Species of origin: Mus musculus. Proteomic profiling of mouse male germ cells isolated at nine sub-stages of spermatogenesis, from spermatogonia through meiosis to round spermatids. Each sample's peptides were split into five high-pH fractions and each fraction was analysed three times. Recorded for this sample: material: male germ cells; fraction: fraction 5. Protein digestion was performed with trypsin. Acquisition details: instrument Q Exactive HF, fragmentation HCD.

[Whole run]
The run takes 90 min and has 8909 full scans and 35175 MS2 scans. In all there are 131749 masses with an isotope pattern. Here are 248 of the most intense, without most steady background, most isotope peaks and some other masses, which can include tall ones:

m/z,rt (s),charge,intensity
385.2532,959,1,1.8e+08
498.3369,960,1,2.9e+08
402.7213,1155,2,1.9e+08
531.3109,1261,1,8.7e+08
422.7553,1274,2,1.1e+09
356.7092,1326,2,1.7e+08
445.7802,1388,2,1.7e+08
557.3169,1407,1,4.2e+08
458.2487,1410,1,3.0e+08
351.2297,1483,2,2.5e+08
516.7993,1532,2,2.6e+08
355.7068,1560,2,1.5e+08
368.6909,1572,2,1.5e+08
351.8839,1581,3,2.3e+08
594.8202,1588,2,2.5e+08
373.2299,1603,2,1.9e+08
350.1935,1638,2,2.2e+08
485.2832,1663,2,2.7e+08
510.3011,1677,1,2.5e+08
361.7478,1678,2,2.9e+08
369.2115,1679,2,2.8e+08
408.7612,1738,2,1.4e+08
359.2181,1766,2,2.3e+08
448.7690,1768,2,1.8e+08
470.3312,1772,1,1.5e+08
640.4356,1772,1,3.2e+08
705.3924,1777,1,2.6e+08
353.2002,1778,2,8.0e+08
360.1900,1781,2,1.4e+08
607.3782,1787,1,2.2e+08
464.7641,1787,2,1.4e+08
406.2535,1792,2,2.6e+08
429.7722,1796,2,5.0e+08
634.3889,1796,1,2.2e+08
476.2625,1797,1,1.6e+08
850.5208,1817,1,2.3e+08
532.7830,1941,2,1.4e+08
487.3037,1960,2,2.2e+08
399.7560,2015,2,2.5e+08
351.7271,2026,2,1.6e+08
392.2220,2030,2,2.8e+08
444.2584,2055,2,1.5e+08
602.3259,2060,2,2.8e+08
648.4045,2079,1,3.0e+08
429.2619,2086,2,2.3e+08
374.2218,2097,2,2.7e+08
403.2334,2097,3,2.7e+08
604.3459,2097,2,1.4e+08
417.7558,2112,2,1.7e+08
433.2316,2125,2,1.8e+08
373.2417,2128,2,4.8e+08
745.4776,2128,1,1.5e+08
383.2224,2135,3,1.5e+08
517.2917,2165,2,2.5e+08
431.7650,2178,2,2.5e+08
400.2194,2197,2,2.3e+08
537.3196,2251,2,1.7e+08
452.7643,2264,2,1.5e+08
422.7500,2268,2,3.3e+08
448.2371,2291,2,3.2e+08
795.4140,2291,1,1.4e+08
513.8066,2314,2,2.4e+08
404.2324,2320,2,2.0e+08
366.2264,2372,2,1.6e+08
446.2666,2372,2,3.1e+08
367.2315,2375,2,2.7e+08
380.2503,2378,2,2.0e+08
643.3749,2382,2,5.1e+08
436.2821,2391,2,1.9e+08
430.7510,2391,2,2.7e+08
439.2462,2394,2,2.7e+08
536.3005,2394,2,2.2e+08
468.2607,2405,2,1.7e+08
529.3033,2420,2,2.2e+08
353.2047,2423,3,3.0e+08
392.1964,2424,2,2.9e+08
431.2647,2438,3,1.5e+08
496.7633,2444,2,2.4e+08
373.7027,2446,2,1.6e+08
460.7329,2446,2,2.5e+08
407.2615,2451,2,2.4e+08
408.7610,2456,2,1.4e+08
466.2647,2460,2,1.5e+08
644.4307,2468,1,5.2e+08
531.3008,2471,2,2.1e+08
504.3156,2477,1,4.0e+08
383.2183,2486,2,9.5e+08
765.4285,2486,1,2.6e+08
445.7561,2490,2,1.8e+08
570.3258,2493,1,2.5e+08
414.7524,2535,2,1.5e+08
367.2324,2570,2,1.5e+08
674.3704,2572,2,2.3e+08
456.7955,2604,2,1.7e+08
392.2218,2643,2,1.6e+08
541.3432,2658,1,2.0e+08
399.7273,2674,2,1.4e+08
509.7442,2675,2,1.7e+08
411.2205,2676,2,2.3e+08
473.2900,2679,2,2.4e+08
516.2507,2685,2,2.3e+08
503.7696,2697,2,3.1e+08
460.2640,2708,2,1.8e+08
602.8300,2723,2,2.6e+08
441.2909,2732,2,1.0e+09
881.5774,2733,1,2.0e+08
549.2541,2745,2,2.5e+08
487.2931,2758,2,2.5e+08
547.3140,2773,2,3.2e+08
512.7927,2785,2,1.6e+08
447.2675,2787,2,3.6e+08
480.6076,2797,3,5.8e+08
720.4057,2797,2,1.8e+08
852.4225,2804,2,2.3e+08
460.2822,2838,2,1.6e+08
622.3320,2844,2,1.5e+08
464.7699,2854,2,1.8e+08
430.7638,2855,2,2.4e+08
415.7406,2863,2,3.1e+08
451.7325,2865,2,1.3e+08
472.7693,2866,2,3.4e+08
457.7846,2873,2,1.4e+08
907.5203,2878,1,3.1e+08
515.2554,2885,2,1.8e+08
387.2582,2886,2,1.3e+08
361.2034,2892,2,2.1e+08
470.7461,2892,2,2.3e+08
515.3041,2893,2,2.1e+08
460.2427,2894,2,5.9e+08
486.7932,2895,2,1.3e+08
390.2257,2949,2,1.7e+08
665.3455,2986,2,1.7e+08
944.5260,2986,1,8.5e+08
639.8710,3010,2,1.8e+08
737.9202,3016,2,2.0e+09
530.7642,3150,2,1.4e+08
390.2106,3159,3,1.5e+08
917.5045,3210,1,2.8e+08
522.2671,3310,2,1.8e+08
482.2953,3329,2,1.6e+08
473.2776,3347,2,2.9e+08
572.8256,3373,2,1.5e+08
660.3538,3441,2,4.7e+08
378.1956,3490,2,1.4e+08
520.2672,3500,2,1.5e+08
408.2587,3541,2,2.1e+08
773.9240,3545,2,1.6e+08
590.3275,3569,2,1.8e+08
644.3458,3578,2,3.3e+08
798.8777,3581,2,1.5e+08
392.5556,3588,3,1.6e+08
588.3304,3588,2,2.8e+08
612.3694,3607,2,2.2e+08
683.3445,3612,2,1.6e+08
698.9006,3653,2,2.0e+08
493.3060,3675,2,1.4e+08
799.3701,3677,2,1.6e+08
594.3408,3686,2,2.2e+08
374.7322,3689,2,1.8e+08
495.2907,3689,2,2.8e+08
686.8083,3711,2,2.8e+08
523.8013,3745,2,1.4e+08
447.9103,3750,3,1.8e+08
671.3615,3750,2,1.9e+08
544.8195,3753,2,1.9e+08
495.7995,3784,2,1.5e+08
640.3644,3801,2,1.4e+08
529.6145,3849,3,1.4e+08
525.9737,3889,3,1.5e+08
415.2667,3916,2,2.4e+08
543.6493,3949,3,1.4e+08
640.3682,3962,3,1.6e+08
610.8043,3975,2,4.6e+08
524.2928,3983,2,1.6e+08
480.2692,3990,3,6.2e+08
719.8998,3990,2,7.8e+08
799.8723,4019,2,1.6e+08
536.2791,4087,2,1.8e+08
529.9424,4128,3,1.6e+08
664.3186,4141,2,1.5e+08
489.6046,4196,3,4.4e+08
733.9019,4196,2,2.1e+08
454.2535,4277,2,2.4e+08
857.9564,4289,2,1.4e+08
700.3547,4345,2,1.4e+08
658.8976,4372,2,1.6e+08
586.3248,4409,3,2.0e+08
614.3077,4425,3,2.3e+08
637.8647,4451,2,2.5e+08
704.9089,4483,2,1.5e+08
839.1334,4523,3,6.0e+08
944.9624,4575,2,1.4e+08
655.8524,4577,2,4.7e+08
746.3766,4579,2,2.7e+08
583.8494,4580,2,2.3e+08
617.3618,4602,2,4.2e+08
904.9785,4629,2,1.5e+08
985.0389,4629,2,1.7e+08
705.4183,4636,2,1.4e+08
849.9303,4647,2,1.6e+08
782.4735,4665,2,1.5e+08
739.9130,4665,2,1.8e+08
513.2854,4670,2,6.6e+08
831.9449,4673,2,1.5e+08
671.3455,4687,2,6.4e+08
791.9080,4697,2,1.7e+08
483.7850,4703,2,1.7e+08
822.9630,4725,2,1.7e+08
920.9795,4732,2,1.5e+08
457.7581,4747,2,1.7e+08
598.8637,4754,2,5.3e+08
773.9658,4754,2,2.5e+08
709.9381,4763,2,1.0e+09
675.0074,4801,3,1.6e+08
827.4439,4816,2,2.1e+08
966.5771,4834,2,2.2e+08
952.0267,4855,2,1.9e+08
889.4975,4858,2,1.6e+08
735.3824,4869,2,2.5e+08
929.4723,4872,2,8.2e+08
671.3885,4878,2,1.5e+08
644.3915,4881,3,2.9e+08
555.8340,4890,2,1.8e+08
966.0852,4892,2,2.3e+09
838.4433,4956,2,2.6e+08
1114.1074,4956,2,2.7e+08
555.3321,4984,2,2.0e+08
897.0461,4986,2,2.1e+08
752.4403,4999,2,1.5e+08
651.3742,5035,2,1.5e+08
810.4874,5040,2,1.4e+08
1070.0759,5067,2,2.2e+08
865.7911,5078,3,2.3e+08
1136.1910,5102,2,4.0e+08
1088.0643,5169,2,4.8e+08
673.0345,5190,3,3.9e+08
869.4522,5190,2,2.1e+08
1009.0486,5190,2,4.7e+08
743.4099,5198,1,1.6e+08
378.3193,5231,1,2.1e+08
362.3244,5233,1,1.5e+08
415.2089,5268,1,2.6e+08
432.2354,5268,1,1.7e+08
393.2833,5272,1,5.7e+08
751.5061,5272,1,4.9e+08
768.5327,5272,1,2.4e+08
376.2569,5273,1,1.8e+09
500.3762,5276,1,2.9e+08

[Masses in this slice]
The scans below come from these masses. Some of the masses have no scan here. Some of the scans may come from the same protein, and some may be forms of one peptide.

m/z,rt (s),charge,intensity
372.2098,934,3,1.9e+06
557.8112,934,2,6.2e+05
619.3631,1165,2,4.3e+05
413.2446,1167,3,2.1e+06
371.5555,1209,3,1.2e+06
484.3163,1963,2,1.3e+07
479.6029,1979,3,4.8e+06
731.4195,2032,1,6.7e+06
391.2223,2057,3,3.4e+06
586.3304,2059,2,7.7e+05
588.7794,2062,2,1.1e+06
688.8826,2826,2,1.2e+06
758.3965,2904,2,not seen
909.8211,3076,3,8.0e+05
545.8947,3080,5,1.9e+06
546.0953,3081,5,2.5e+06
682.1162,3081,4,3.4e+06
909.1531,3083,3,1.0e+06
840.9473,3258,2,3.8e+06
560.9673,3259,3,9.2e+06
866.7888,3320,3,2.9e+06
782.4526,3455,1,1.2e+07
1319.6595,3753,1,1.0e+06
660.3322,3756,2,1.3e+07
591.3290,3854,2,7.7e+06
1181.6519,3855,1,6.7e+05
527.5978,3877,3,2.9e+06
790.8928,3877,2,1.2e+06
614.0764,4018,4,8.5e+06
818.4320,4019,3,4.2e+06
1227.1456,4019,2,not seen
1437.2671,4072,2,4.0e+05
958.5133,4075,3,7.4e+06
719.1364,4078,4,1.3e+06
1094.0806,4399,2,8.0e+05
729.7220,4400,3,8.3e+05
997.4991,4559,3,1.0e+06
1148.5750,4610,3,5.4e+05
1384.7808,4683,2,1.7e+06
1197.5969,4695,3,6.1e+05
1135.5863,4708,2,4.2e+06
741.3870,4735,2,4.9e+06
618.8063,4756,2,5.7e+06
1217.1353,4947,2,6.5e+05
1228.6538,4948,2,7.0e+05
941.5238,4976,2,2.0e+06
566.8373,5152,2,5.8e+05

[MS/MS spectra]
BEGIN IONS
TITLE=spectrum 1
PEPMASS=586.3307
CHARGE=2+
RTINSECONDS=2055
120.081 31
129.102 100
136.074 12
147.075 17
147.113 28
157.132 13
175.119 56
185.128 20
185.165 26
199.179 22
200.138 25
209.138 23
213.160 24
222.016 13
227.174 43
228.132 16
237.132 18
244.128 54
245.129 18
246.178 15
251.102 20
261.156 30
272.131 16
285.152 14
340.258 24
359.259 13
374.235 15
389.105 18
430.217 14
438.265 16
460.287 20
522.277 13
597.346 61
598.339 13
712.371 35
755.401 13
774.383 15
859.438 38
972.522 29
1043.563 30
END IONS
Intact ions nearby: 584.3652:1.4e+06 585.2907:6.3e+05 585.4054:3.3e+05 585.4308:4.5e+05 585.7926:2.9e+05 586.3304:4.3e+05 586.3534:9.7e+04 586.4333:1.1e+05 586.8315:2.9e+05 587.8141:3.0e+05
Call: KALFDHLTAR
Match confidence: very high, 99%
Source protein: Lysophospholipase D GDPD1 (Gdpd1, Q9CRY7)
Ion assignments:
  120.081 imm. F
  175.119 y1
  200.138 b2
  430.217 y7(2+)
  460.287 b4
  522.277 y9(2+)
  597.346 y5
  712.371 b6
  859.438 y7
  972.522 y8
  1043.563 y9

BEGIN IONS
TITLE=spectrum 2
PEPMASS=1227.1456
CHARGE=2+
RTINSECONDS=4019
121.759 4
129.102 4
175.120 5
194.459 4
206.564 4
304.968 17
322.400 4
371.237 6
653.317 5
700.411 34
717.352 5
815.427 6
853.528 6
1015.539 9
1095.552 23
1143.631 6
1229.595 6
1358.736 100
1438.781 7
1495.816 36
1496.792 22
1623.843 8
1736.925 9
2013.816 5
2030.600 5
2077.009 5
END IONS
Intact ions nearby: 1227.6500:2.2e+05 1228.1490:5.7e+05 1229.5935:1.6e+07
Call: WTTSQLLQHPFVTVDSNKPVR
Match confidence: high, 90%
Source protein: STE20-like serine/threonine-protein kinase (Slk, O54988)
Ion assignments:
  175.120 y1
  371.237 y3
  700.411 y6
  717.352 b6
  815.427 y7
  1015.539 y9
  1095.552 b9
  1358.736 y12
  1495.816 y13
  1623.843 y14
  1736.925 y15

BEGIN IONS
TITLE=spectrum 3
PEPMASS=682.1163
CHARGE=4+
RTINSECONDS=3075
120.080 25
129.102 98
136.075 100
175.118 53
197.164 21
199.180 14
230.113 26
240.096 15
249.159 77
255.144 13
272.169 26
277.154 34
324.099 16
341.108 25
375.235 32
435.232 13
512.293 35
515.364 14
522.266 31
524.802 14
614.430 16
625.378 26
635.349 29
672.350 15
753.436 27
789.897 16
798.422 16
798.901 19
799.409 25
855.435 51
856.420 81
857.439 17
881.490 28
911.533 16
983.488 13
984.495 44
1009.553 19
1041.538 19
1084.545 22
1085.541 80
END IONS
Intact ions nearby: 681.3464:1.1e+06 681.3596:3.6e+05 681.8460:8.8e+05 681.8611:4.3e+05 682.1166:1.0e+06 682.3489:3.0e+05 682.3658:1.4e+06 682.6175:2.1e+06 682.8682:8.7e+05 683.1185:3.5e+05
Call: KLIGTMPGIHVSPEQQQQQLHSLR
Match confidence: high, 90%
Source protein: Mediator of RNA polymerase II transcription subunit 9 (Med9, Q8VCS6)
Ion assignments:
  175.118 y1
  375.235 y3
  512.293 y4
  524.802 b10(2+)
  625.378 y5
  753.436 y6
  789.897 y13(2+)
  881.490 y7
  911.533 b9
  984.495 y17-NH3(2+)
  1009.553 y8
  1041.538 y18(2+)
Probably mixed in: LYTQGYISYPR/2 at m/z 680.84, with y2 272.169, b2 277.154, y3 435.232, y4 522.266, y5 635.349, y7 855.435, y8 983.488, y9 1084.545

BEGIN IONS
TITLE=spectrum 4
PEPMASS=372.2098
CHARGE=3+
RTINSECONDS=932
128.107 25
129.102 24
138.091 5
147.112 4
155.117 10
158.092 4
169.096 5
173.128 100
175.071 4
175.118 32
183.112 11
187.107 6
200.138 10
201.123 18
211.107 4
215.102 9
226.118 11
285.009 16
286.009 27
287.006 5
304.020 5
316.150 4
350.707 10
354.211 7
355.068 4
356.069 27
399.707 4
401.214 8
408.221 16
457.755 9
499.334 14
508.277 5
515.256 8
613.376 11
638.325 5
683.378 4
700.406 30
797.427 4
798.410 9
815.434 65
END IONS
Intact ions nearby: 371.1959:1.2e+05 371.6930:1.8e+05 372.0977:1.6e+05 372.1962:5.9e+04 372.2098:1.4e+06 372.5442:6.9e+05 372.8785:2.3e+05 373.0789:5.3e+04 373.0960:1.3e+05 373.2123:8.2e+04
Relative to scan 2, this peptide measures about 1338.67 Da lighter. The peaks in common include that scan's y1, y6 and y7.
Call: VTVDSNKPVR
Match confidence: very high, 99%
Source protein: STE20-like serine/threonine-protein kinase (Slk, O54988)
Ion assignments:
  158.092 y1-NH3
  173.128 a2
  175.118 y1
  183.112 b2-H2O
  187.107 int VD-CO
  201.123 b2
  215.102 int VD
  316.150 int TVD
  350.707 y6(2+)
  354.211 y3-NH3
  399.707 y7-NH3(2+)
  408.221 y7(2+)
  457.755 y8(2+)
  499.334 y4
  508.277 y9(2+)
  613.376 y5
  683.378 y6-NH3
  700.406 y6
  797.427 y7-H2O
  798.410 y7-NH3
  815.434 y7

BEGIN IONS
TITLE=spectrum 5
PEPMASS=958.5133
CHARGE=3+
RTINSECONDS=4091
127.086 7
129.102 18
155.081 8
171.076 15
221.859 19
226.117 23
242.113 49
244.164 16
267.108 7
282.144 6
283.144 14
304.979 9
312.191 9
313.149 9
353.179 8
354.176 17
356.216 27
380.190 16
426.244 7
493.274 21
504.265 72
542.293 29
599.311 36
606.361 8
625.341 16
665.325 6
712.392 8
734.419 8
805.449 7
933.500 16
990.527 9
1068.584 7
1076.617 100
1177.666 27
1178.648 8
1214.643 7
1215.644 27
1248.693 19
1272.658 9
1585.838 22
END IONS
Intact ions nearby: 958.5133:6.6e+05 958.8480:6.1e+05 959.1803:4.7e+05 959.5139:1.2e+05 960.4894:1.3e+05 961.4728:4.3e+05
Call: HELLLGAAGAGPGAGPQQATPGALLQAGPPR
Match confidence: very high, 99%
Source protein: U5 small nuclear ribonucleoprotein 40 kDa protein (Snrnp40, Q6PE01)
Ion assignments:
  127.086 int GP-CO
  155.081 int GP
  226.117 int PQ
  267.108 b2
  354.176 int PQQ
  356.216 int ELL
  380.190 b3
  426.244 y4
  493.274 b4
  599.311 b14-H2O(2+)
  606.361 b5
  625.341 y6
  734.419 b7
  805.449 b8
  933.500 b10
  990.527 b11
  1068.584 b24(2+)
  1076.617 y11
  1177.666 y12
  1215.644 b14
  1248.693 y13
  1272.658 b15

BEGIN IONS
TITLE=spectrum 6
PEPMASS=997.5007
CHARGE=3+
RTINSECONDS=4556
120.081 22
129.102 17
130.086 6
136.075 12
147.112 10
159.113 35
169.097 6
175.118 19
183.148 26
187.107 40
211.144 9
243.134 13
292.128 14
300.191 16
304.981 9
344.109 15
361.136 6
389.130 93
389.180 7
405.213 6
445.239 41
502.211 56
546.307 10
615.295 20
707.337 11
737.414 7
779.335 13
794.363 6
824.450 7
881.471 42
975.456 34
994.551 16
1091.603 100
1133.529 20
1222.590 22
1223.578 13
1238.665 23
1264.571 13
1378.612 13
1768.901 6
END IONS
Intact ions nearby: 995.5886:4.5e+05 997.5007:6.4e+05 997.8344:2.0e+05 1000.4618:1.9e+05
Call: SVLESPALHC(+57.02)QPSTSSAFPIGSSGFSLVK
Match confidence: high, 90%
Source protein: Nuclear pore complex protein Nup153 (Nup153, E9Q3G8)
Ion assignments:
  120.081 imm. F
  129.102 y1-H2O
  130.086 y1-NH3
  147.112 y1
  159.113 a2
  169.097 b2-H2O
  183.148 int PI-CO
  187.107 b2
  211.144 int PI
  243.134 int LE
  292.128 int SGF
  300.191 b3
  405.213 int GFSL
  546.307 y11(2+)
  737.414 y7
  824.450 y8
  881.471 y9
  994.551 y10
  1091.603 y11
  1222.590 b11
  1238.665 y12
  1264.571 b25-NH3(2+)
  1768.901 y18

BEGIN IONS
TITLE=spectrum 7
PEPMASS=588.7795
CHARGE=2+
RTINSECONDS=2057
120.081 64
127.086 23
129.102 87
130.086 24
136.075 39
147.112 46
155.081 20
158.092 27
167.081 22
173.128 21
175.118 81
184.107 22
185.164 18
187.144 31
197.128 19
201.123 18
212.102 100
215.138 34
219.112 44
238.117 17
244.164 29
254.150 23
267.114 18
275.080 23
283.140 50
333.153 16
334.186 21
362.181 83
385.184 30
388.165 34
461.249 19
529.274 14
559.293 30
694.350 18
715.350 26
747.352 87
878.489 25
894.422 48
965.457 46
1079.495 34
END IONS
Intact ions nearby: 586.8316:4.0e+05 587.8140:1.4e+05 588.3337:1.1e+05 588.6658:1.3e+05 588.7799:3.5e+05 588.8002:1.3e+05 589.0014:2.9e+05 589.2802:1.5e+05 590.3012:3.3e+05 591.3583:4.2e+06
Call: PNAFGMAQANR
Match confidence: very high, 99%
Source protein: Histone lysine demethylase PHF8 (Phf8, Q80TJ7)
Ion assignments:
  120.081 imm. F
  158.092 y1-NH3
  175.118 y1
  184.107 a2
  212.102 b2
  219.112 int AF
  283.140 b3
  333.153 int NAF
  385.184 int AQAN
  388.165 int GMAQ
  559.293 y5
  747.352 y7
  894.422 y8
  965.457 y9
  1079.495 y10

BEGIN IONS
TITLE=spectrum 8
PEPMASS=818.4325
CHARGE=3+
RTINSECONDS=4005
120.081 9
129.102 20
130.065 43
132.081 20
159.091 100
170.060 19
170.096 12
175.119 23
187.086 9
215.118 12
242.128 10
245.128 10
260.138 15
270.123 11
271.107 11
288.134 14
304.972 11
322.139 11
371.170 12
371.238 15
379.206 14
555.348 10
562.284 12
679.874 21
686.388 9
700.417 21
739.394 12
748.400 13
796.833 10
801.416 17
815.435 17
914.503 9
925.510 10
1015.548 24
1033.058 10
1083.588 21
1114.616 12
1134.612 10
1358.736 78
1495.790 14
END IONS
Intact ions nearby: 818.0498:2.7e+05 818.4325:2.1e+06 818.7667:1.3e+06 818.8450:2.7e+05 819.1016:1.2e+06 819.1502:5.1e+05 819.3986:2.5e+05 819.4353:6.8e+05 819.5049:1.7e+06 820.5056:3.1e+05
Same neutral mass as scan 2, at another charge and at about the same time. Recurring here: that scan's y1, y3, y7, y9, y12 and y13.
Call: WTTSQLLQHPFVTVDSNKPVR
Match confidence: very high, 99%
Source protein: STE20-like serine/threonine-protein kinase (Slk, O54988)
Ion assignments:
  120.081 imm. F
  159.091 imm. W
  175.119 y1
  245.128 int PF
  260.138 a2
  270.123 b2-H2O
  288.134 b2
  371.170 b3-H2O
  371.238 y3
  379.206 int LQH
  679.874 y12(2+)
  739.394 y13-H2O(2+)
  748.400 y13(2+)
  815.435 y7
  914.503 y8
  925.510 y16(2+)
  1015.548 y9
  1033.058 y18(2+)
  1083.588 y19(2+)
  1114.616 y10
  1358.736 y12
  1495.790 y13

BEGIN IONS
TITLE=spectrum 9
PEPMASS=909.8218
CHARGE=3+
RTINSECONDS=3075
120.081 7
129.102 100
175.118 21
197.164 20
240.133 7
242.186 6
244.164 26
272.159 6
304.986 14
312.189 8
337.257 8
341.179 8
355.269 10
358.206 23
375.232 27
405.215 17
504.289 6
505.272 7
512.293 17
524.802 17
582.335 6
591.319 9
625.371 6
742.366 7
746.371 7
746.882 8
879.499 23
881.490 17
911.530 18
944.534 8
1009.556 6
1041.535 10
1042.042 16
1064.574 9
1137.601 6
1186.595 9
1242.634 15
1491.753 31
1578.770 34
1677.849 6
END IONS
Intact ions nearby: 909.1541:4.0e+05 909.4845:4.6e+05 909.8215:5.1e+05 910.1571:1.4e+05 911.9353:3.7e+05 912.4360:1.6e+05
Call: KLIGTMPGIHVSPEQQQQQLHSLR as its M+2 isotope
Match confidence: very high, 99%
Source protein: Mediator of RNA polymerase II transcription subunit 9 (Med9, Q8VCS6)
Ion assignments:
  175.118 y1
  242.186 b2
  272.159 int IGT
  337.257 b3-H2O
  355.269 b3
  358.206 y3-NH3
  375.232 y3
  504.289 int PGIHV
  505.272 y8(2+)
  512.293 y4
  524.802 b10(2+)
  591.319 int PGIHVS
  625.371 y5
  746.371 y12(2+)
  881.490 y7
  911.530 b9
  1009.556 y8
  1041.535 y18(2+)
  1042.042 b19-H2O(2+)
  1137.601 y9
  1242.634 y22(2+)
  1491.753 y12
  1578.770 y13
  1677.849 y14

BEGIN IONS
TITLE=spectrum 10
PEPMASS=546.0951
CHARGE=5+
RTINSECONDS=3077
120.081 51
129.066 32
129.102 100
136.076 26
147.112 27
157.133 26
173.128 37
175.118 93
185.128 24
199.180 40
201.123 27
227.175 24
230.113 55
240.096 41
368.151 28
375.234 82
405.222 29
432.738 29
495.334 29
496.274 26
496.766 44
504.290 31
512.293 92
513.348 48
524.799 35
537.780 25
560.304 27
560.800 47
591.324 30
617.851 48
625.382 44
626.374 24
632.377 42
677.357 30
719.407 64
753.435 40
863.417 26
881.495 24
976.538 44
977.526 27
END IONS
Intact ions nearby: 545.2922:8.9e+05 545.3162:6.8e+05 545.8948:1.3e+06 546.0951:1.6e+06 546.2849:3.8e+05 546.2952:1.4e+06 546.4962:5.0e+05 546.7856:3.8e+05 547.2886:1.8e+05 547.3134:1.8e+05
Call: KLIGTMPGIHVSPEQQQQQLHSLR as its M+1 isotope
Match confidence: high, 90%
Source protein: Mediator of RNA polymerase II transcription subunit 9 (Med9, Q8VCS6)
Ion assignments:
  173.128 int SL-CO
  175.118 y1
  199.180 int LI-CO
  201.123 int SL
  227.175 int LI
  375.234 y3
  405.222 int PGIH
  432.738 y7-NH3(2+)
  495.334 b5-H2O
  496.274 y8-H2O(2+)
  496.766 y8-NH3(2+)
  504.290 int PGIHV
  512.293 y4
  524.799 b10(2+)
  560.304 y9-H2O(2+)
  560.800 y9-NH3(2+)
  591.324 int PGIHVS
  617.851 b12(2+)
  625.382 y5
  626.374 b6-H2O
  753.435 y6
  881.495 y7

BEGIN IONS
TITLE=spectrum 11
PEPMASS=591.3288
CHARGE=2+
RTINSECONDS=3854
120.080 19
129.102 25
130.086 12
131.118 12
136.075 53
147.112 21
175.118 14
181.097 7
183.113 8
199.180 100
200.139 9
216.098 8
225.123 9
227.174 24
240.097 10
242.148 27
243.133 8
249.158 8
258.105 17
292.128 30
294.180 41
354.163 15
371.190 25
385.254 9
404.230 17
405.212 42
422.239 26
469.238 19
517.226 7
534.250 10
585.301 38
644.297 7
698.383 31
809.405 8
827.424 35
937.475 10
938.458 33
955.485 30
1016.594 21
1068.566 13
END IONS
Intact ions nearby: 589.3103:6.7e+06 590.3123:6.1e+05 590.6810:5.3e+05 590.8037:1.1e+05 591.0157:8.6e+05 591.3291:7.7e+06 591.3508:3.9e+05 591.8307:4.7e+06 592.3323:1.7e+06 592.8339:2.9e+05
Call: ILQELYQFK
Match confidence: very high, 99%
Source protein: UPF0489 protein C5orf22 homolog (Q8BGC1)
Ion assignments:
  120.080 imm. F
  129.102 y1-H2O
  130.086 y1-NH3
  136.075 imm. Y
  147.112 y1
  199.180 a2
  225.123 int EL-H2O
  227.174 b2
  240.097 int QE-H2O
  242.148 int LQ
  243.133 int EL
  258.105 int QE
  292.128 int YQ
  294.180 y2
  371.190 int LQE
  404.230 y3-H2O
  405.212 y3-NH3
  422.239 y3
  469.238 y7-H2O(2+)
  534.250 int QELY
  585.301 y4
  698.383 y5
  827.424 y6
  937.475 y7-H2O
  938.458 y7-NH3
  955.485 y7
  1068.566 y8

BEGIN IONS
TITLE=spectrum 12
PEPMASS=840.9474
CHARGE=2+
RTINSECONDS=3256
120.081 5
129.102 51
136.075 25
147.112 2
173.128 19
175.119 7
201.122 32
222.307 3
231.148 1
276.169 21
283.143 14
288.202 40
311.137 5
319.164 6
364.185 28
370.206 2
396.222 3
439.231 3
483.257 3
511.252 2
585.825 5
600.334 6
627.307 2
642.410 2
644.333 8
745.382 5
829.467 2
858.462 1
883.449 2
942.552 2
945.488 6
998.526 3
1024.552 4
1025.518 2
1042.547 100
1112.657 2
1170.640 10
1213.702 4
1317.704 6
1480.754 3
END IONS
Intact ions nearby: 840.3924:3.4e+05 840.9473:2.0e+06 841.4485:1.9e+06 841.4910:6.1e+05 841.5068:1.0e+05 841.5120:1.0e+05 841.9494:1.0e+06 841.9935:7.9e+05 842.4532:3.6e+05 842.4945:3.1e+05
Call: TVYFKPSLTPSGDLR
Match confidence: very high, 99%
Source protein: Nuclear pore complex protein Nup153 (Nup153, E9Q3G8)
Ion assignments:
  120.081 imm. F
  136.075 imm. Y
  173.128 a2
  175.119 y1
  201.122 b2
  276.169 int FK
  283.143 int YF-CO
  288.202 y2
  311.137 int YF
  364.185 b3
  439.231 int YFK
  483.257 a4
  511.252 b4
  585.825 y11(2+)
  627.307 y6-NH3
  644.333 y6
  745.382 y7
  858.462 y8
  945.488 y9
  1025.518 y10-NH3
  1042.547 y10
  1170.640 y11
  1317.704 y12
Probably mixed in: GVVGGVTGIITKPVEGAK/2 at m/z 841.49, with y1 147.112, b5 370.206, y6 600.334, y9 942.552, y11 1112.657, y12 1213.702

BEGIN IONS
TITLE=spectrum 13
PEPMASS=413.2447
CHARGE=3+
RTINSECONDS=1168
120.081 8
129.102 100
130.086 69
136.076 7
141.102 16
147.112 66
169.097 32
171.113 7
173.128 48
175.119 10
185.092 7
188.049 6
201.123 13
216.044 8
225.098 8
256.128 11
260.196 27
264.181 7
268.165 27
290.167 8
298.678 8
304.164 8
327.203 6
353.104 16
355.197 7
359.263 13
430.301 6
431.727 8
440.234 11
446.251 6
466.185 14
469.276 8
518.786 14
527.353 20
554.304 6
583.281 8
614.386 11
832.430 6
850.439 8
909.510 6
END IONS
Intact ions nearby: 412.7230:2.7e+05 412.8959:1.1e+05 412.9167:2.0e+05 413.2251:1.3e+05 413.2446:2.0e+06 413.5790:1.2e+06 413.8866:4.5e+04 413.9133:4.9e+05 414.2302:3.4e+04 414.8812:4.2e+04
Call: KSLGTHSPAVLK
Match confidence: very high, 99%
Source protein: Proliferation marker protein Ki-67 (Mki67, E9PVX6)
Ion assignments:
  129.102 y1-H2O
  130.086 y1-NH3
  147.112 y1
  256.128 int SPA
  260.196 y2
  264.181 y5(2+)
  268.165 int PAV
  304.164 b6-NH3(2+)
  355.197 int SPAV
  359.263 y3
  430.301 y4
  431.727 b9-NH3(2+)
  440.234 b9(2+)
  446.251 y9-H2O(2+)
  469.276 b5-H2O
  527.353 y5
  614.386 y6
  909.510 y9

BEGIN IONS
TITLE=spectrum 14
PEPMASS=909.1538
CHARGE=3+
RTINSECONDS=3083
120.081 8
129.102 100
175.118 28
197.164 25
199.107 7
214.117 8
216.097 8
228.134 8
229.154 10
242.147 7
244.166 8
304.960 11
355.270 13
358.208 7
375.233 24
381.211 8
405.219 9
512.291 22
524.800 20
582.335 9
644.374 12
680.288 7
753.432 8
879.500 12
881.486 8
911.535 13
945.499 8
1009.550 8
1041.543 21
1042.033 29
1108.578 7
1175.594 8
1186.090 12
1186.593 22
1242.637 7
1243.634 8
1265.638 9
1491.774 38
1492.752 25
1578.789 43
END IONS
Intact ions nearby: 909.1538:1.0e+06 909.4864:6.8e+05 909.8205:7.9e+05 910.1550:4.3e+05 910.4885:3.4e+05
The same neutral mass as scan 3, in a different charge state and at about the same time. The peaks in common include scan 3's b10(2+), y1, y3, y4, y6, y7, y8 and y18(2+).
Call: KLIGTMPGIHVSPEQQQQQLHSLR
Match confidence: very high, 99%
Source protein: Mediator of RNA polymerase II transcription subunit 9 (Med9, Q8VCS6)
Ion assignments:
  175.118 y1
  242.147 int QL
  355.270 b3
  358.208 y3-NH3
  375.233 y3
  512.291 y4
  524.800 b10(2+)
  644.374 b6
  753.432 y6
  881.486 y7
  911.535 b9
  1009.550 y8
  1041.543 y18(2+)
  1042.033 b19-H2O(2+)
  1186.090 y21(2+)
  1186.593 y21(2+) 13C
  1242.637 y22(2+)
  1491.774 y12
  1578.789 y13

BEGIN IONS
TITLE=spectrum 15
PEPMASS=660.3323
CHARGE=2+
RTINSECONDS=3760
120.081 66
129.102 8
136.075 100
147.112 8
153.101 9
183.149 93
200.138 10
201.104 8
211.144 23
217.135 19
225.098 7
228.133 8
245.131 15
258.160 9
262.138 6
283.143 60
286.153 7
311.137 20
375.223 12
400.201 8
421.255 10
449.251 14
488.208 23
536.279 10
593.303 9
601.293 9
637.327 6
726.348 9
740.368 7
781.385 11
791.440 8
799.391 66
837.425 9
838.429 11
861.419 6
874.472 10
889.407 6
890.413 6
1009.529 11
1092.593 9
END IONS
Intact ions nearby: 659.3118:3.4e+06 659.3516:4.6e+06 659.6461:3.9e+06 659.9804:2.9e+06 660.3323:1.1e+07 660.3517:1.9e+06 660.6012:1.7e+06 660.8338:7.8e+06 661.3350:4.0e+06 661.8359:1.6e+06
Call: FYPIPTLHSTGS
Match confidence: high, 90%
Source protein: STE20-like serine/threonine-protein kinase (Slk, O54988)
Ion assignments:
  120.081 imm. F
  136.075 imm. Y
  183.149 int PI-CO
  211.144 int PI
  225.098 int HS
  283.143 a2
  311.137 b2
  400.201 y8(2+)
  449.251 int PTLH
  488.208 y5
  536.279 int PTLHS
  601.293 y6
  637.327 int PTLHST
  781.385 y8-H2O
  799.391 y8
  1009.529 y10

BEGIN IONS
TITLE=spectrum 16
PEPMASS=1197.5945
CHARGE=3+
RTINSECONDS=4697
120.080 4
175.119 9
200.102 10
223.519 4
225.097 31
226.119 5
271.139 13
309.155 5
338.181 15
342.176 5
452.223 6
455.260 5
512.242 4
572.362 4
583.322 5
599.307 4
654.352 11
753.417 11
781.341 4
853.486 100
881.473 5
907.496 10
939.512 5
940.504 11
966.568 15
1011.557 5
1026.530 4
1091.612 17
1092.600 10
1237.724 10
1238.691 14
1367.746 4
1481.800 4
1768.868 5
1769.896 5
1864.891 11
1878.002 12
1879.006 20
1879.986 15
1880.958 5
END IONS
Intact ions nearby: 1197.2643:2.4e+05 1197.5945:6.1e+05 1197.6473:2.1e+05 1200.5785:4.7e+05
Call: SHLNFSVLESPALHC(+57.02)QPSTSSAFPIGSSGFSLVK as its M+2 isotope
Match confidence: low, 60%
Source protein: Nuclear pore complex protein Nup153 (Nup153, E9Q3G8), if the peptide is right
Ion assignments:
  120.080 imm. F
  225.097 b2
  338.181 b3
  452.223 b4
  881.473 y9
  1091.612 y11
  1238.691 y12

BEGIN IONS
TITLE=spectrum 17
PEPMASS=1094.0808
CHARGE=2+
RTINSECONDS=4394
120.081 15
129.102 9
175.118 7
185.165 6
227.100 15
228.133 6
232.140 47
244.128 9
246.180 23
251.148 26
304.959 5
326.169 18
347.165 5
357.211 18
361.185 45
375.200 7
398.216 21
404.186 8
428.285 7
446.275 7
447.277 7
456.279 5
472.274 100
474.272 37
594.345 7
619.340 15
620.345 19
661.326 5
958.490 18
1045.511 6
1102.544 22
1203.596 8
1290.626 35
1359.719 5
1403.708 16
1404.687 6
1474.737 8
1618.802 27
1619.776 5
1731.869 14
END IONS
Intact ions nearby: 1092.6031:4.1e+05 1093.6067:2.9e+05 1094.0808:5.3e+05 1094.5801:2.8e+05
Call: LVSGVLGSALSTGSPSLSAVGN(+0.98)GR
Match confidence: very high, 99%
Source protein: Lysine-specific demethylase 3B (Kdm3b, Q6ZPY7)
Ion assignments:
  175.118 y1
  185.165 a2
  228.133 int AVG
  232.140 y2
  244.128 int VSG
  347.165 y3
  357.211 b4
  404.186 y4
  428.285 a5
  456.279 b5
  661.326 y7
  958.490 y10
  1045.511 y11
  1102.544 y12
  1203.596 y13
  1290.626 y14
  1403.708 y15
  1474.737 y16
  1618.802 y18
  1731.869 y19

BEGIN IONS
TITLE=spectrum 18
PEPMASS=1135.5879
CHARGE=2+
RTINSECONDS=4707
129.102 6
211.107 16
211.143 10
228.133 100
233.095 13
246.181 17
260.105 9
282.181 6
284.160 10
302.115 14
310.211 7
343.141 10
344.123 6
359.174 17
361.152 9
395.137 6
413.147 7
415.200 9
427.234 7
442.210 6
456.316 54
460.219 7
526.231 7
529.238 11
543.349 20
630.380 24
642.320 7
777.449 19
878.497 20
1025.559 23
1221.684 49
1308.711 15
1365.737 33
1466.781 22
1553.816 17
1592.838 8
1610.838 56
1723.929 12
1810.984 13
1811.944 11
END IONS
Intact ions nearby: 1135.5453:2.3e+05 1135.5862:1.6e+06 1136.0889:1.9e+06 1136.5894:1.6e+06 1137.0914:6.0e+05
Call: VQMTSLGSTGSPVFTFSSPIVK
Match confidence: very high, 99%
Source protein: Nuclear pore complex protein Nup153 (Nup153, E9Q3G8)
Ion assignments:
  129.102 y1-H2O
  211.107 b2-NH3
  211.143 int PI
  228.133 b2
  233.095 int MT
  246.181 y2
  260.105 int QM
  284.160 int SPV
  310.211 int PIV
  343.141 int QMT-H2O
  359.174 b3
  361.152 int QMT
  442.210 b4-H2O
  456.316 y4
  460.219 b4
  529.238 b5-H2O
  543.349 y5
  630.380 y6
  642.320 b6-H2O
  777.449 y7
  878.497 y8
  1025.559 y9
  1221.684 y11
  1308.711 y12
  1365.737 y13
  1466.781 y14
  1553.816 y15
  1592.838 y16-H2O
  1610.838 y16
  1723.929 y17

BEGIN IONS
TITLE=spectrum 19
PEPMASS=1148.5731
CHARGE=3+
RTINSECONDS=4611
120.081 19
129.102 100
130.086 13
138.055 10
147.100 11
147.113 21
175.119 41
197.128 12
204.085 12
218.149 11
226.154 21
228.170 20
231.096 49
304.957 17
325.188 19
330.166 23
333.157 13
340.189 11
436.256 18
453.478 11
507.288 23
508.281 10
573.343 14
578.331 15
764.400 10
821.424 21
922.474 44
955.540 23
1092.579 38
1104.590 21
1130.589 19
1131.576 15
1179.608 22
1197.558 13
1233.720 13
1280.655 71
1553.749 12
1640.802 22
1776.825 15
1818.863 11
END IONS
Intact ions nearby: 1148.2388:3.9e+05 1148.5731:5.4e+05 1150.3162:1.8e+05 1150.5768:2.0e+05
Call: TEVKPSTVISGNSSSNNVSSSVTSGLTGWAAFAAK as its M+2 isotope
Match confidence: high, 90%
Source protein: Integrator complex subunit 12 (Ints12, Q9D168)
Ion assignments:
  120.081 imm. F
  129.102 y1-H2O
  130.086 y1-NH3
  147.113 y1
  218.149 y2
  226.154 int KP
  228.170 int VK
  231.096 b2
  330.166 b3
  436.256 y4
  507.288 y5
  578.331 y6
  764.400 y7
  821.424 y8
  922.474 y9
  955.540 b9
  1092.579 y11
  1179.608 y12
  1280.655 y13
  1640.802 y17

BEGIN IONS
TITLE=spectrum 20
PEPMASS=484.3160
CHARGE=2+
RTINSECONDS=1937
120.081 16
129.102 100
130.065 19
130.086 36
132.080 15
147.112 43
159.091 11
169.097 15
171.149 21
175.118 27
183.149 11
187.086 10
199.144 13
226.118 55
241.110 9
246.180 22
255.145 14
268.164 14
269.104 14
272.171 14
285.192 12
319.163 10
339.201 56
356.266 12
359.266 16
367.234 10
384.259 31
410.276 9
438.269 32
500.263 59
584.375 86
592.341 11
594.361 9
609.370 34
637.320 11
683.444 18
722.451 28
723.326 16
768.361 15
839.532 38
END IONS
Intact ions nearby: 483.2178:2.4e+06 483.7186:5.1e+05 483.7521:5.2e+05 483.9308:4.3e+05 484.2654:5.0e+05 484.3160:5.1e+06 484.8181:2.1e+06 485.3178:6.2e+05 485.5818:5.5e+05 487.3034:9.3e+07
Call: KGVVPQLVK
Match confidence: very high, 99%
Source protein: Importin subunit alpha-1 (Kpna2, P52293)
Ion assignments:
  129.102 y1-H2O
  130.086 y1-NH3
  147.112 y1
  169.097 b2-NH3
  171.149 int VV-CO
  199.144 int VV
  226.118 int PQ
  246.180 y2
  268.164 b3-NH3
  285.192 b3
  339.201 int PQL
  356.266 a4
  359.266 y3
  367.234 b4-NH3
  384.259 b4
  438.269 int VPQL
  584.375 y5
  592.341 b6-NH3
  609.370 b6
  683.444 y6
  722.451 b7
  839.532 y8

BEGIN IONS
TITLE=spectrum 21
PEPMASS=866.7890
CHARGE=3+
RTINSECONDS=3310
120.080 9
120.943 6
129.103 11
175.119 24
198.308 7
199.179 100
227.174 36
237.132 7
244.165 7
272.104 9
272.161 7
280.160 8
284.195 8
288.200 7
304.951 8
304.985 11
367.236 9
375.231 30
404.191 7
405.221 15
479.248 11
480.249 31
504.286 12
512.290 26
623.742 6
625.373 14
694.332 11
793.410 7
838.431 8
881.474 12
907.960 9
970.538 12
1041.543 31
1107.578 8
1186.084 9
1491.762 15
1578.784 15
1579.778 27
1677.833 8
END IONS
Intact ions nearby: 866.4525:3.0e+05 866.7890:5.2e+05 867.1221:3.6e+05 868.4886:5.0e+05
Call: LIGTMPGIHVSPEQQQQQLHSLR as its M+1 isotope
Match confidence: very high, 99%
Source protein: Mediator of RNA polymerase II transcription subunit 9 (Med9, Q8VCS6)
Ion assignments:
  175.119 y1
  199.179 a2
  227.174 b2
  237.132 int HV
  272.161 int IGT
  284.195 b3
  288.200 y2
  367.236 b4-H2O
  375.231 y3
  405.221 int PGIH
  504.286 int PGIHV
  512.290 y4
  625.373 y5
  907.960 y15(2+)
  1041.543 y18(2+)
  1186.084 y21(2+)
  1491.762 y12
  1578.784 y13
  1579.778 y13 13C
  1677.833 y14

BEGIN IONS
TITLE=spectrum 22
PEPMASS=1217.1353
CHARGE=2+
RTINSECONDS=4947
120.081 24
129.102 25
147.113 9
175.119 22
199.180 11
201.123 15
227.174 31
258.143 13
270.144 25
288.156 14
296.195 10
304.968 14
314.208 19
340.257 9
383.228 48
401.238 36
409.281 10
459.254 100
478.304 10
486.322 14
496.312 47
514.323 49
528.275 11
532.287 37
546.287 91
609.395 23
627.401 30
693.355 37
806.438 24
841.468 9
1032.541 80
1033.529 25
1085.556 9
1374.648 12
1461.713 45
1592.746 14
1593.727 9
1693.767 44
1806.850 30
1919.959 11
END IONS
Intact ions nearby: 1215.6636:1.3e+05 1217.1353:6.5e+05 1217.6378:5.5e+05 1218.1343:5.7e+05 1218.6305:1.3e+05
Call: LLSSLLLTMSNNNPELFSPSQK
Match confidence: very high, 99%
Source protein: Anaphase-promoting complex subunit 7 (Anapc7, Q9WVM3)
Ion assignments:
  120.081 imm. F
  129.102 y1-H2O
  147.113 y1
  199.180 a2
  201.123 int LS
  227.174 b2
  258.143 y2-NH3
  270.144 int LSS-H2O
  288.156 int LSS
  296.195 b3-H2O
  314.208 b3
  340.257 int LLL
  383.228 b4-H2O
  401.238 b4
  459.254 y4
  496.312 b5-H2O
  514.323 b5
  528.275 y5-H2O
  546.287 y5
  609.395 b6-H2O
  627.401 b6
  693.355 y6
  806.438 y7
  1032.541 y9
  1374.648 y12
  1461.713 y13
  1592.746 y14
  1693.767 y15
  1806.850 y16
  1919.959 y17

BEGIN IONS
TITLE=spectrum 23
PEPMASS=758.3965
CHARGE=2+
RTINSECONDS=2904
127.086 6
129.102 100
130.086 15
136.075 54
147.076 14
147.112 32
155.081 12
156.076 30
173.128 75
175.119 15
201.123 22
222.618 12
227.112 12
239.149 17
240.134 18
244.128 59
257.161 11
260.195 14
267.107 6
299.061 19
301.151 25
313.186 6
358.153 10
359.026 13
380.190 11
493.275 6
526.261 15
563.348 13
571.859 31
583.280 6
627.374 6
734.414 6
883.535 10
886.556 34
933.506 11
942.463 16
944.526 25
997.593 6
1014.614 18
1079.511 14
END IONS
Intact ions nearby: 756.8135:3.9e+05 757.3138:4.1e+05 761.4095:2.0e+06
Relative to scan 5, the neutral mass is about 1357.74 Da lighter. The peaks in common include that scan's b2, b3, b4, b7 and b10.
Call: HELLLGAAGAGPGAGPQ
Match confidence: very high, 99%
Source protein: U5 small nuclear ribonucleoprotein 40 kDa protein (Snrnp40, Q6PE01)
Ion assignments:
  147.076 y1
  244.128 y2
  267.107 b2
  301.151 y3
  380.190 b3
  493.275 b4
  526.261 y6
  583.280 y7
  734.414 b7
  933.506 b10

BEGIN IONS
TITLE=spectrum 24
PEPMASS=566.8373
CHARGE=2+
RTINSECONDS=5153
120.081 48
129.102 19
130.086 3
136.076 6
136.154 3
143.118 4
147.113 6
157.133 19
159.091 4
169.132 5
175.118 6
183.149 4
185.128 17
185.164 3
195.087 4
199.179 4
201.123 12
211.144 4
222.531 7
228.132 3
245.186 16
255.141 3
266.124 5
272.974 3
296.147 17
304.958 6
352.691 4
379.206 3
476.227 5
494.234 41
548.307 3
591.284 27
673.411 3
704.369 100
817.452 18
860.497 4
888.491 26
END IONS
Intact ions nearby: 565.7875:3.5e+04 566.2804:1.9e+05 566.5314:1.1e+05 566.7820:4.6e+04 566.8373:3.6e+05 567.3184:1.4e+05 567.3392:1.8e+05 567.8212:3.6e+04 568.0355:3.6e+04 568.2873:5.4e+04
Call: HGAIDPLLALL
Match confidence: very high, 99%
Source protein: Importin subunit alpha-1 (Kpna2, P52293)
Ion assignments:
  157.133 int AI-CO
  183.149 int PL-CO
  185.128 int AI
  195.087 b2
  211.144 int PL
  245.186 y2
  266.124 b3
  296.147 b6(2+)
  352.691 b7(2+)
  379.206 b4
  476.227 b5-H2O
  494.234 b5
  591.284 b6
  704.369 b7
  817.452 b8
  860.497 a9
  888.491 b9

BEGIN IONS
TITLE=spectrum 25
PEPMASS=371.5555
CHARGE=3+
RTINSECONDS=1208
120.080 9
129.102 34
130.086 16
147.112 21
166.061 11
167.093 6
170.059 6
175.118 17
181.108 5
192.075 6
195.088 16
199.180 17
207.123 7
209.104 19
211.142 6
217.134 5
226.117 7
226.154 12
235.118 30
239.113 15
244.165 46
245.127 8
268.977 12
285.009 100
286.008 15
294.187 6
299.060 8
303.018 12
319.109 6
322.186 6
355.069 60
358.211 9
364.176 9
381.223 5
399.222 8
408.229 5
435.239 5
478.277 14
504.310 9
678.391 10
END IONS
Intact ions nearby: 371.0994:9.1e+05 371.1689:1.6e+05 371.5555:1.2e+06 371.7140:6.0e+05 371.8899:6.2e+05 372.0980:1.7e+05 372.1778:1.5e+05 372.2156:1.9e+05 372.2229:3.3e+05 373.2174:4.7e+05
Call: LLAHTVPHPK
Match confidence: very high, 99%
Source protein: Phosphorylase b kinase regulatory subunit alpha, skeletal muscle isoform (Phka1, P18826)
Ion assignments:
  129.102 y1-H2O
  130.086 y1-NH3
  147.112 y1
  199.180 a2
  226.154 y2-H2O
  244.165 y2
  322.186 int LAH
  381.223 y3
  399.222 y7-H2O(2+)
  408.229 y7(2+)
  478.277 y4
  678.391 y6

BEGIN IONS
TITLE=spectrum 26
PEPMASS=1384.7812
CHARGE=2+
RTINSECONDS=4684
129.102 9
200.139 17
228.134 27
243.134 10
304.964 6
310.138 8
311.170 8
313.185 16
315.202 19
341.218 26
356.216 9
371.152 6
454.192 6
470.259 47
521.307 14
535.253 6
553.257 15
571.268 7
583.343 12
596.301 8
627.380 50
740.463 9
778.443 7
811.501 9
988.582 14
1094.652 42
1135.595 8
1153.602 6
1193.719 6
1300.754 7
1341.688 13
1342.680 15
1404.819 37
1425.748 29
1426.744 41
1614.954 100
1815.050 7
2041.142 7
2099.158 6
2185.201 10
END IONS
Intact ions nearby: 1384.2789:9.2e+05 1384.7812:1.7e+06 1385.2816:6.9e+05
Call: NLLEISGPETVPLPNVPSVALPSKPAK as its M+1 isotope
Match confidence: very high, 99%
Source protein: Charged multivesicular body protein 4b (Chmp4b, Q9D8B3)
Ion assignments:
  129.102 y1-H2O
  200.139 a2
  228.134 b2
  243.134 int LE
  311.170 int PNV
  313.185 int PSK
  315.202 y3
  341.218 b3
  356.216 int LLE
  371.152 int SGPE
  470.259 b4
  521.307 int PLPNV
  583.343 b5
  627.380 y6
  740.463 y7
  811.501 y8
  1094.652 y11
  1135.595 b11-H2O
  1153.602 b11
  1193.719 y12
  1404.819 y14
  1614.954 y16
  2185.201 y22

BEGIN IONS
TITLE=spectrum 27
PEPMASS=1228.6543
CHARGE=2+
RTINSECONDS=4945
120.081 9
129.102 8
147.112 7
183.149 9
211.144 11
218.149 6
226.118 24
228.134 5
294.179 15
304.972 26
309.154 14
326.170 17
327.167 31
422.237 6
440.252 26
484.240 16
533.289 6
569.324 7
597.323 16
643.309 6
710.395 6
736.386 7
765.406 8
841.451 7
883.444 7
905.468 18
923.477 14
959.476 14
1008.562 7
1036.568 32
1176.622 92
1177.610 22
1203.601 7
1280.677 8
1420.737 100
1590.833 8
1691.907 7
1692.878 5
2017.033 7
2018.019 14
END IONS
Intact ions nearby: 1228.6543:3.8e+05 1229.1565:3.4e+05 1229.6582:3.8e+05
Call: LPQTPLDTGIPFPPVFSSSSAVAK
Match confidence: high, 90%
Source protein: Lysine-specific demethylase 3B (Kdm3b, Q6ZPY7)
Ion assignments:
  120.081 imm. F
  129.102 y1-H2O
  147.112 y1
  183.149 a2
  211.144 b2
  218.149 y2
  226.118 int PQ
  294.179 int PPV
  309.154 int PQT-H2O
  326.170 int PLD
  327.167 int PQT
  422.237 b4-H2O
  440.252 b4
  484.240 int PLDTG
  597.323 int PLDTGI
  736.386 y8
  765.406 b7
  883.444 y9
  905.468 b9-H2O
  923.477 b9
  1008.562 a10
  1036.568 b10
  1176.622 y12
  1280.677 b12
  1420.737 y14
  1590.833 y16
  1691.907 y17
  2017.033 y20

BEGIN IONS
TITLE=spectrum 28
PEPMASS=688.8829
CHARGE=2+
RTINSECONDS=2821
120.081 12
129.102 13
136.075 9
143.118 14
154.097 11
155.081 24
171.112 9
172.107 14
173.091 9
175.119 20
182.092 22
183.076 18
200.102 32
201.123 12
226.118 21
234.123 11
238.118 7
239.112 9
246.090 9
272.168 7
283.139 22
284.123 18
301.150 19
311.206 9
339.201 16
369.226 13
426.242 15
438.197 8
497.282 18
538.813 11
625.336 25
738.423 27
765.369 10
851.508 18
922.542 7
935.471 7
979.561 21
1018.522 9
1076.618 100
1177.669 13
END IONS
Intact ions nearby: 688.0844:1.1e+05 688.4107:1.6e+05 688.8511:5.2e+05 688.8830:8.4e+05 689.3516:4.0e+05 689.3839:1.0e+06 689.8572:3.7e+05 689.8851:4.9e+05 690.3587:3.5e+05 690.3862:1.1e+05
Compared with scan 5, the neutral mass is about 1496.77 Da lighter. Recurring here: scan 5's y4, y6, y11 and y12.
Call: QATPGALLQAGPPR
Match confidence: very high, 99%
Source protein: U5 small nuclear ribonucleoprotein 40 kDa protein (Snrnp40, Q6PE01)
Ion assignments:
  155.081 int PG
  172.107 a2
  173.091 int AT
  175.119 y1
  182.092 b2-H2O
  183.076 b2-NH3
  200.102 b2
  226.118 int PGA
  272.168 y2
  283.139 b3-H2O
  284.123 b3-NH3
  301.150 b3
  339.201 int PGAL
  369.226 y3
  426.242 y4
  438.197 b5-NH3
  497.282 y5
  538.813 y11(2+)
  625.336 y6
  738.423 y7
  851.508 y8
  922.542 y9
  979.561 y10
  1076.618 y11
  1177.669 y12

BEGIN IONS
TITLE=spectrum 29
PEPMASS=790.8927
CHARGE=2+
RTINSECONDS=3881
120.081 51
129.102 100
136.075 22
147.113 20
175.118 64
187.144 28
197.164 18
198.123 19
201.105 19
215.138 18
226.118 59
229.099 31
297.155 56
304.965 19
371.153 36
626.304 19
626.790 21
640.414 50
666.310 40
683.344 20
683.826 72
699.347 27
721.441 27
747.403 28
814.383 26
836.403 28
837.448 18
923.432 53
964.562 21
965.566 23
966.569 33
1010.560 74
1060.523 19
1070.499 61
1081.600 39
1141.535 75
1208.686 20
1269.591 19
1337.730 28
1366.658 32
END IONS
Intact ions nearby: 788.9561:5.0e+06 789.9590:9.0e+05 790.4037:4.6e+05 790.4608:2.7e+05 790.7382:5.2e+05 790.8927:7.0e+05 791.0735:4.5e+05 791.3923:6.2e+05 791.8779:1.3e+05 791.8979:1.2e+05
Call: LTPQAFSHFTFER
Match confidence: very high, 99%
Source protein: Eukaryotic elongation factor 2 kinase (Eef2k, O08796)
Ion assignments:
  120.081 imm. F
  175.118 y1
  187.144 a2
  215.138 b2
  297.155 int PQA
  626.304 y10-H2O(2+)
  626.790 y10-NH3(2+)
  683.826 y11(2+)
  699.347 y5
  836.403 y6
  923.432 y7
  1070.499 y8
  1141.535 y9
  1269.591 y10
  1366.658 y11

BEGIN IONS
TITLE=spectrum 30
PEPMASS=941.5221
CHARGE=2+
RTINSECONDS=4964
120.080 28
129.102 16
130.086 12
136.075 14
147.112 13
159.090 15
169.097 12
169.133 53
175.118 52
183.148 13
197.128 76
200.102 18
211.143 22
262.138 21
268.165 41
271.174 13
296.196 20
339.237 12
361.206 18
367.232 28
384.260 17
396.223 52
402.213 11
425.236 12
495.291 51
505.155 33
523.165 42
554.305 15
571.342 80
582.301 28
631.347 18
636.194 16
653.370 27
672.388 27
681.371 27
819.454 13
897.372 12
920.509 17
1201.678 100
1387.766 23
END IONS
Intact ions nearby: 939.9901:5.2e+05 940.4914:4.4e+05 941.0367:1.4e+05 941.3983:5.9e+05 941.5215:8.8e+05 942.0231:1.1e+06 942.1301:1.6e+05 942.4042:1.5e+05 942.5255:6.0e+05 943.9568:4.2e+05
Call: VPVAQWPALTFTPLVDK
Match confidence: very high, 99%
Source protein: Lysine-specific demethylase 3B (Kdm3b, Q6ZPY7)
Ion assignments:
  120.080 imm. F
  129.102 y1-H2O
  130.086 y1-NH3
  147.112 y1
  159.090 imm. W
  169.097 int PA
  169.133 a2
  183.148 int PL-CO
  197.128 b2
  200.102 int AQ
  211.143 int PL
  262.138 y2
  268.165 int PVA
  296.196 b3
  339.237 a4
  361.206 y3
  367.232 b4
  396.223 int PVAQ
  425.236 int PLVD
  495.291 b5
  571.342 y5
  582.301 int PVAQW
  653.370 a6
  672.388 y6
  681.371 b6
  819.454 y7
  920.509 y8
  1201.678 y11
  1387.766 y12

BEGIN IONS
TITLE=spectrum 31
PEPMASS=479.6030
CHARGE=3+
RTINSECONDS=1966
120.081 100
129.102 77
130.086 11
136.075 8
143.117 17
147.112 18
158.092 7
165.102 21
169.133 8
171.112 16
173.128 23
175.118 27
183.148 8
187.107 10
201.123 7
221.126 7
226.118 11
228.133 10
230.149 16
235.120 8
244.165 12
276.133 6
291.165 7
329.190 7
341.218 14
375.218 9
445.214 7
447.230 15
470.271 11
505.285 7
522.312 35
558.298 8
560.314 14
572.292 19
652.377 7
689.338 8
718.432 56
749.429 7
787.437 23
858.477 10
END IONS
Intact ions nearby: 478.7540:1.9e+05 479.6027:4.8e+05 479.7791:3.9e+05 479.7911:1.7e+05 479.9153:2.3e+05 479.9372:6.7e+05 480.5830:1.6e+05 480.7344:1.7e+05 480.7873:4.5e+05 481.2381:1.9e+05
Call: FQDVTKPVPHLR
Match confidence: moderate, 70%
Source protein: Cyclin-dependent kinase 2 (Cdk2, P97377), if the peptide is right
Ion assignments:
  120.081 imm. F
  158.092 y1-NH3
  175.118 y1
  276.133 b2
  505.285 y4-NH3
  522.312 y4
  718.432 y6

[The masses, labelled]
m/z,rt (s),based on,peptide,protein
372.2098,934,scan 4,VTVDSNKPVR,Slk
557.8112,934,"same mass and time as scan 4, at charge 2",VTVDSNKPVR,Slk
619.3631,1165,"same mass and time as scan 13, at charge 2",KSLGTHSPAVLK,Mki67
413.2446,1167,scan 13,KSLGTHSPAVLK,Mki67
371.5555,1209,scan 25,LLAHTVPHPK,Phka1
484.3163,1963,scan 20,KGVVPQLVK,Kpna2
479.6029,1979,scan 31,FQDVTKPVPHLR (uncertain),"Cdk2, if the peptide is right"
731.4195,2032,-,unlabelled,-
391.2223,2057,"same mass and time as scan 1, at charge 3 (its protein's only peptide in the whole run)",KALFDHLTAR,Gdpd1 (rests on one peptide)
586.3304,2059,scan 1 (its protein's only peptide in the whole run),KALFDHLTAR,Gdpd1 (rests on one peptide)
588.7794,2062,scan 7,PNAFGMAQANR,Phf8
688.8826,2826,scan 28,QATPGALLQAGPPR,Snrnp40
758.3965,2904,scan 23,HELLLGAAGAGPGAGPQ,Snrnp40
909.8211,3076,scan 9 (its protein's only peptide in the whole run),KLIGTMPGIHVSPEQQQQQLHSLR as its M+2 isotope,Med9 (rests on one peptide)
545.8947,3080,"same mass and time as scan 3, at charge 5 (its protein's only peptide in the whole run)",KLIGTMPGIHVSPEQQQQQLHSLR,Med9 (rests on one peptide)
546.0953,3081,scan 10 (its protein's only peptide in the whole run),KLIGTMPGIHVSPEQQQQQLHSLR as its M+1 isotope,Med9 (rests on one peptide)
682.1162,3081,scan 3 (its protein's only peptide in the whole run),KLIGTMPGIHVSPEQQQQQLHSLR,Med9 (rests on one peptide)
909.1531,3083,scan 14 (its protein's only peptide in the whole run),KLIGTMPGIHVSPEQQQQQLHSLR,Med9 (rests on one peptide)
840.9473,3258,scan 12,TVYFKPSLTPSGDLR,Nup153
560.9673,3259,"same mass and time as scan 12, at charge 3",TVYFKPSLTPSGDLR,Nup153
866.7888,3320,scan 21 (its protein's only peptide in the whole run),LIGTMPGIHVSPEQQQQQLHSLR as its M+1 isotope,Med9 (rests on one peptide)
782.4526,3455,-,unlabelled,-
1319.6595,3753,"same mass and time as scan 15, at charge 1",FYPIPTLHSTGS,Slk
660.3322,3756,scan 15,FYPIPTLHSTGS,Slk
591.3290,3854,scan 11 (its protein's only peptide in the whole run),ILQELYQFK,UPF0489 protein C5orf22 homolog (Q8BGC1) (rests on one peptide)
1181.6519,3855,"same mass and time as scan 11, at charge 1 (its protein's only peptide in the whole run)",ILQELYQFK,UPF0489 protein C5orf22 homolog (Q8BGC1) (rests on one peptide)
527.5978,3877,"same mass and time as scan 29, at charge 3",LTPQAFSHFTFER,Eef2k
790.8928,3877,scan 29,LTPQAFSHFTFER,Eef2k
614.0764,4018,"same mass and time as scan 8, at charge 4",WTTSQLLQHPFVTVDSNKPVR,Slk
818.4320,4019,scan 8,WTTSQLLQHPFVTVDSNKPVR,Slk
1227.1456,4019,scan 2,WTTSQLLQHPFVTVDSNKPVR,Slk
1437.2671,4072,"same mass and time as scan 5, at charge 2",HELLLGAAGAGPGAGPQQATPGALLQAGPPR,Snrnp40
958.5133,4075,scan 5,HELLLGAAGAGPGAGPQQATPGALLQAGPPR,Snrnp40
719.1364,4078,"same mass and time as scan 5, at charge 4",HELLLGAAGAGPGAGPQQATPGALLQAGPPR,Snrnp40
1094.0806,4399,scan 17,LVSGVLGSALSTGSPSLSAVGN(+0.98)GR,Kdm3b
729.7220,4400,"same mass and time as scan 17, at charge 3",LVSGVLGSALSTGSPSLSAVGN(+0.98)GR,Kdm3b
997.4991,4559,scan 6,SVLESPALHC(+57.02)QPSTSSAFPIGSSGFSLVK,Nup153
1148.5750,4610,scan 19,TEVKPSTVISGNSSSNNVSSSVTSGLTGWAAFAAK as its M+2 isotope,Ints12
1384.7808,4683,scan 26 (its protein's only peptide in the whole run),NLLEISGPETVPLPNVPSVALPSKPAK as its M+1 isotope,Chmp4b (rests on one peptide)
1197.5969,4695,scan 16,SHLNFSVLESPALHC(+57.02)QPSTSSAFPIGSSGFSLVK as its M+2 isotope (uncertain),"Nup153, if the peptide is right"
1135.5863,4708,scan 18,VQMTSLGSTGSPVFTFSSPIVK,Nup153
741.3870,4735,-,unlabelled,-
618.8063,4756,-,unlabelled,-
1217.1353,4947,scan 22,LLSSLLLTMSNNNPELFSPSQK,Anapc7
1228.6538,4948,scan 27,LPQTPLDTGIPFPPVFSSSSAVAK,Kdm3b
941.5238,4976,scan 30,VPVAQWPALTFTPLVDK,Kdm3b
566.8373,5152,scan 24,HGAIDPLLALL,Kpna2

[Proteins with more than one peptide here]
- Scans 2, 4, 8 and 15: 3 peptides of STE20-like serine/threonine-protein kinase (Slk, O54988). These scans cover residues 281-301 and 1222-1233 of its 1233 residues.
- Scans 3, 9, 10, 14 and 21: 2 peptides of Mediator of RNA polymerase II transcription subunit 9 (Med9, Q8VCS6). These scans cover residues 95-118 of its 142 residues.
- Scans 5, 23 and 28: 3 peptides of U5 small nuclear ribonucleoprotein 40 kDa protein (Snrnp40, Q6PE01). These scans cover residues 22-52 of its 358 residues.
- Scans 6, 12 and 18: 3 peptides of Nuclear pore complex protein Nup153 (Nup153, E9Q3G8). These scans cover residues 140-168, 381-395 and 510-531 of its 1462 residues. Scan 16 may belong here too.
- Scans 17, 27 and 30: 3 peptides of Lysine-specific demethylase 3B (Kdm3b, Q6ZPY7). These scans cover residues 113-129, 702-725 and 1305-1328 of its 1762 residues.
- Scans 20 and 24: 2 peptides of Importin subunit alpha-1 (Kpna2, P52293). These scans cover residues 203-213 and 292-300 of its 529 residues.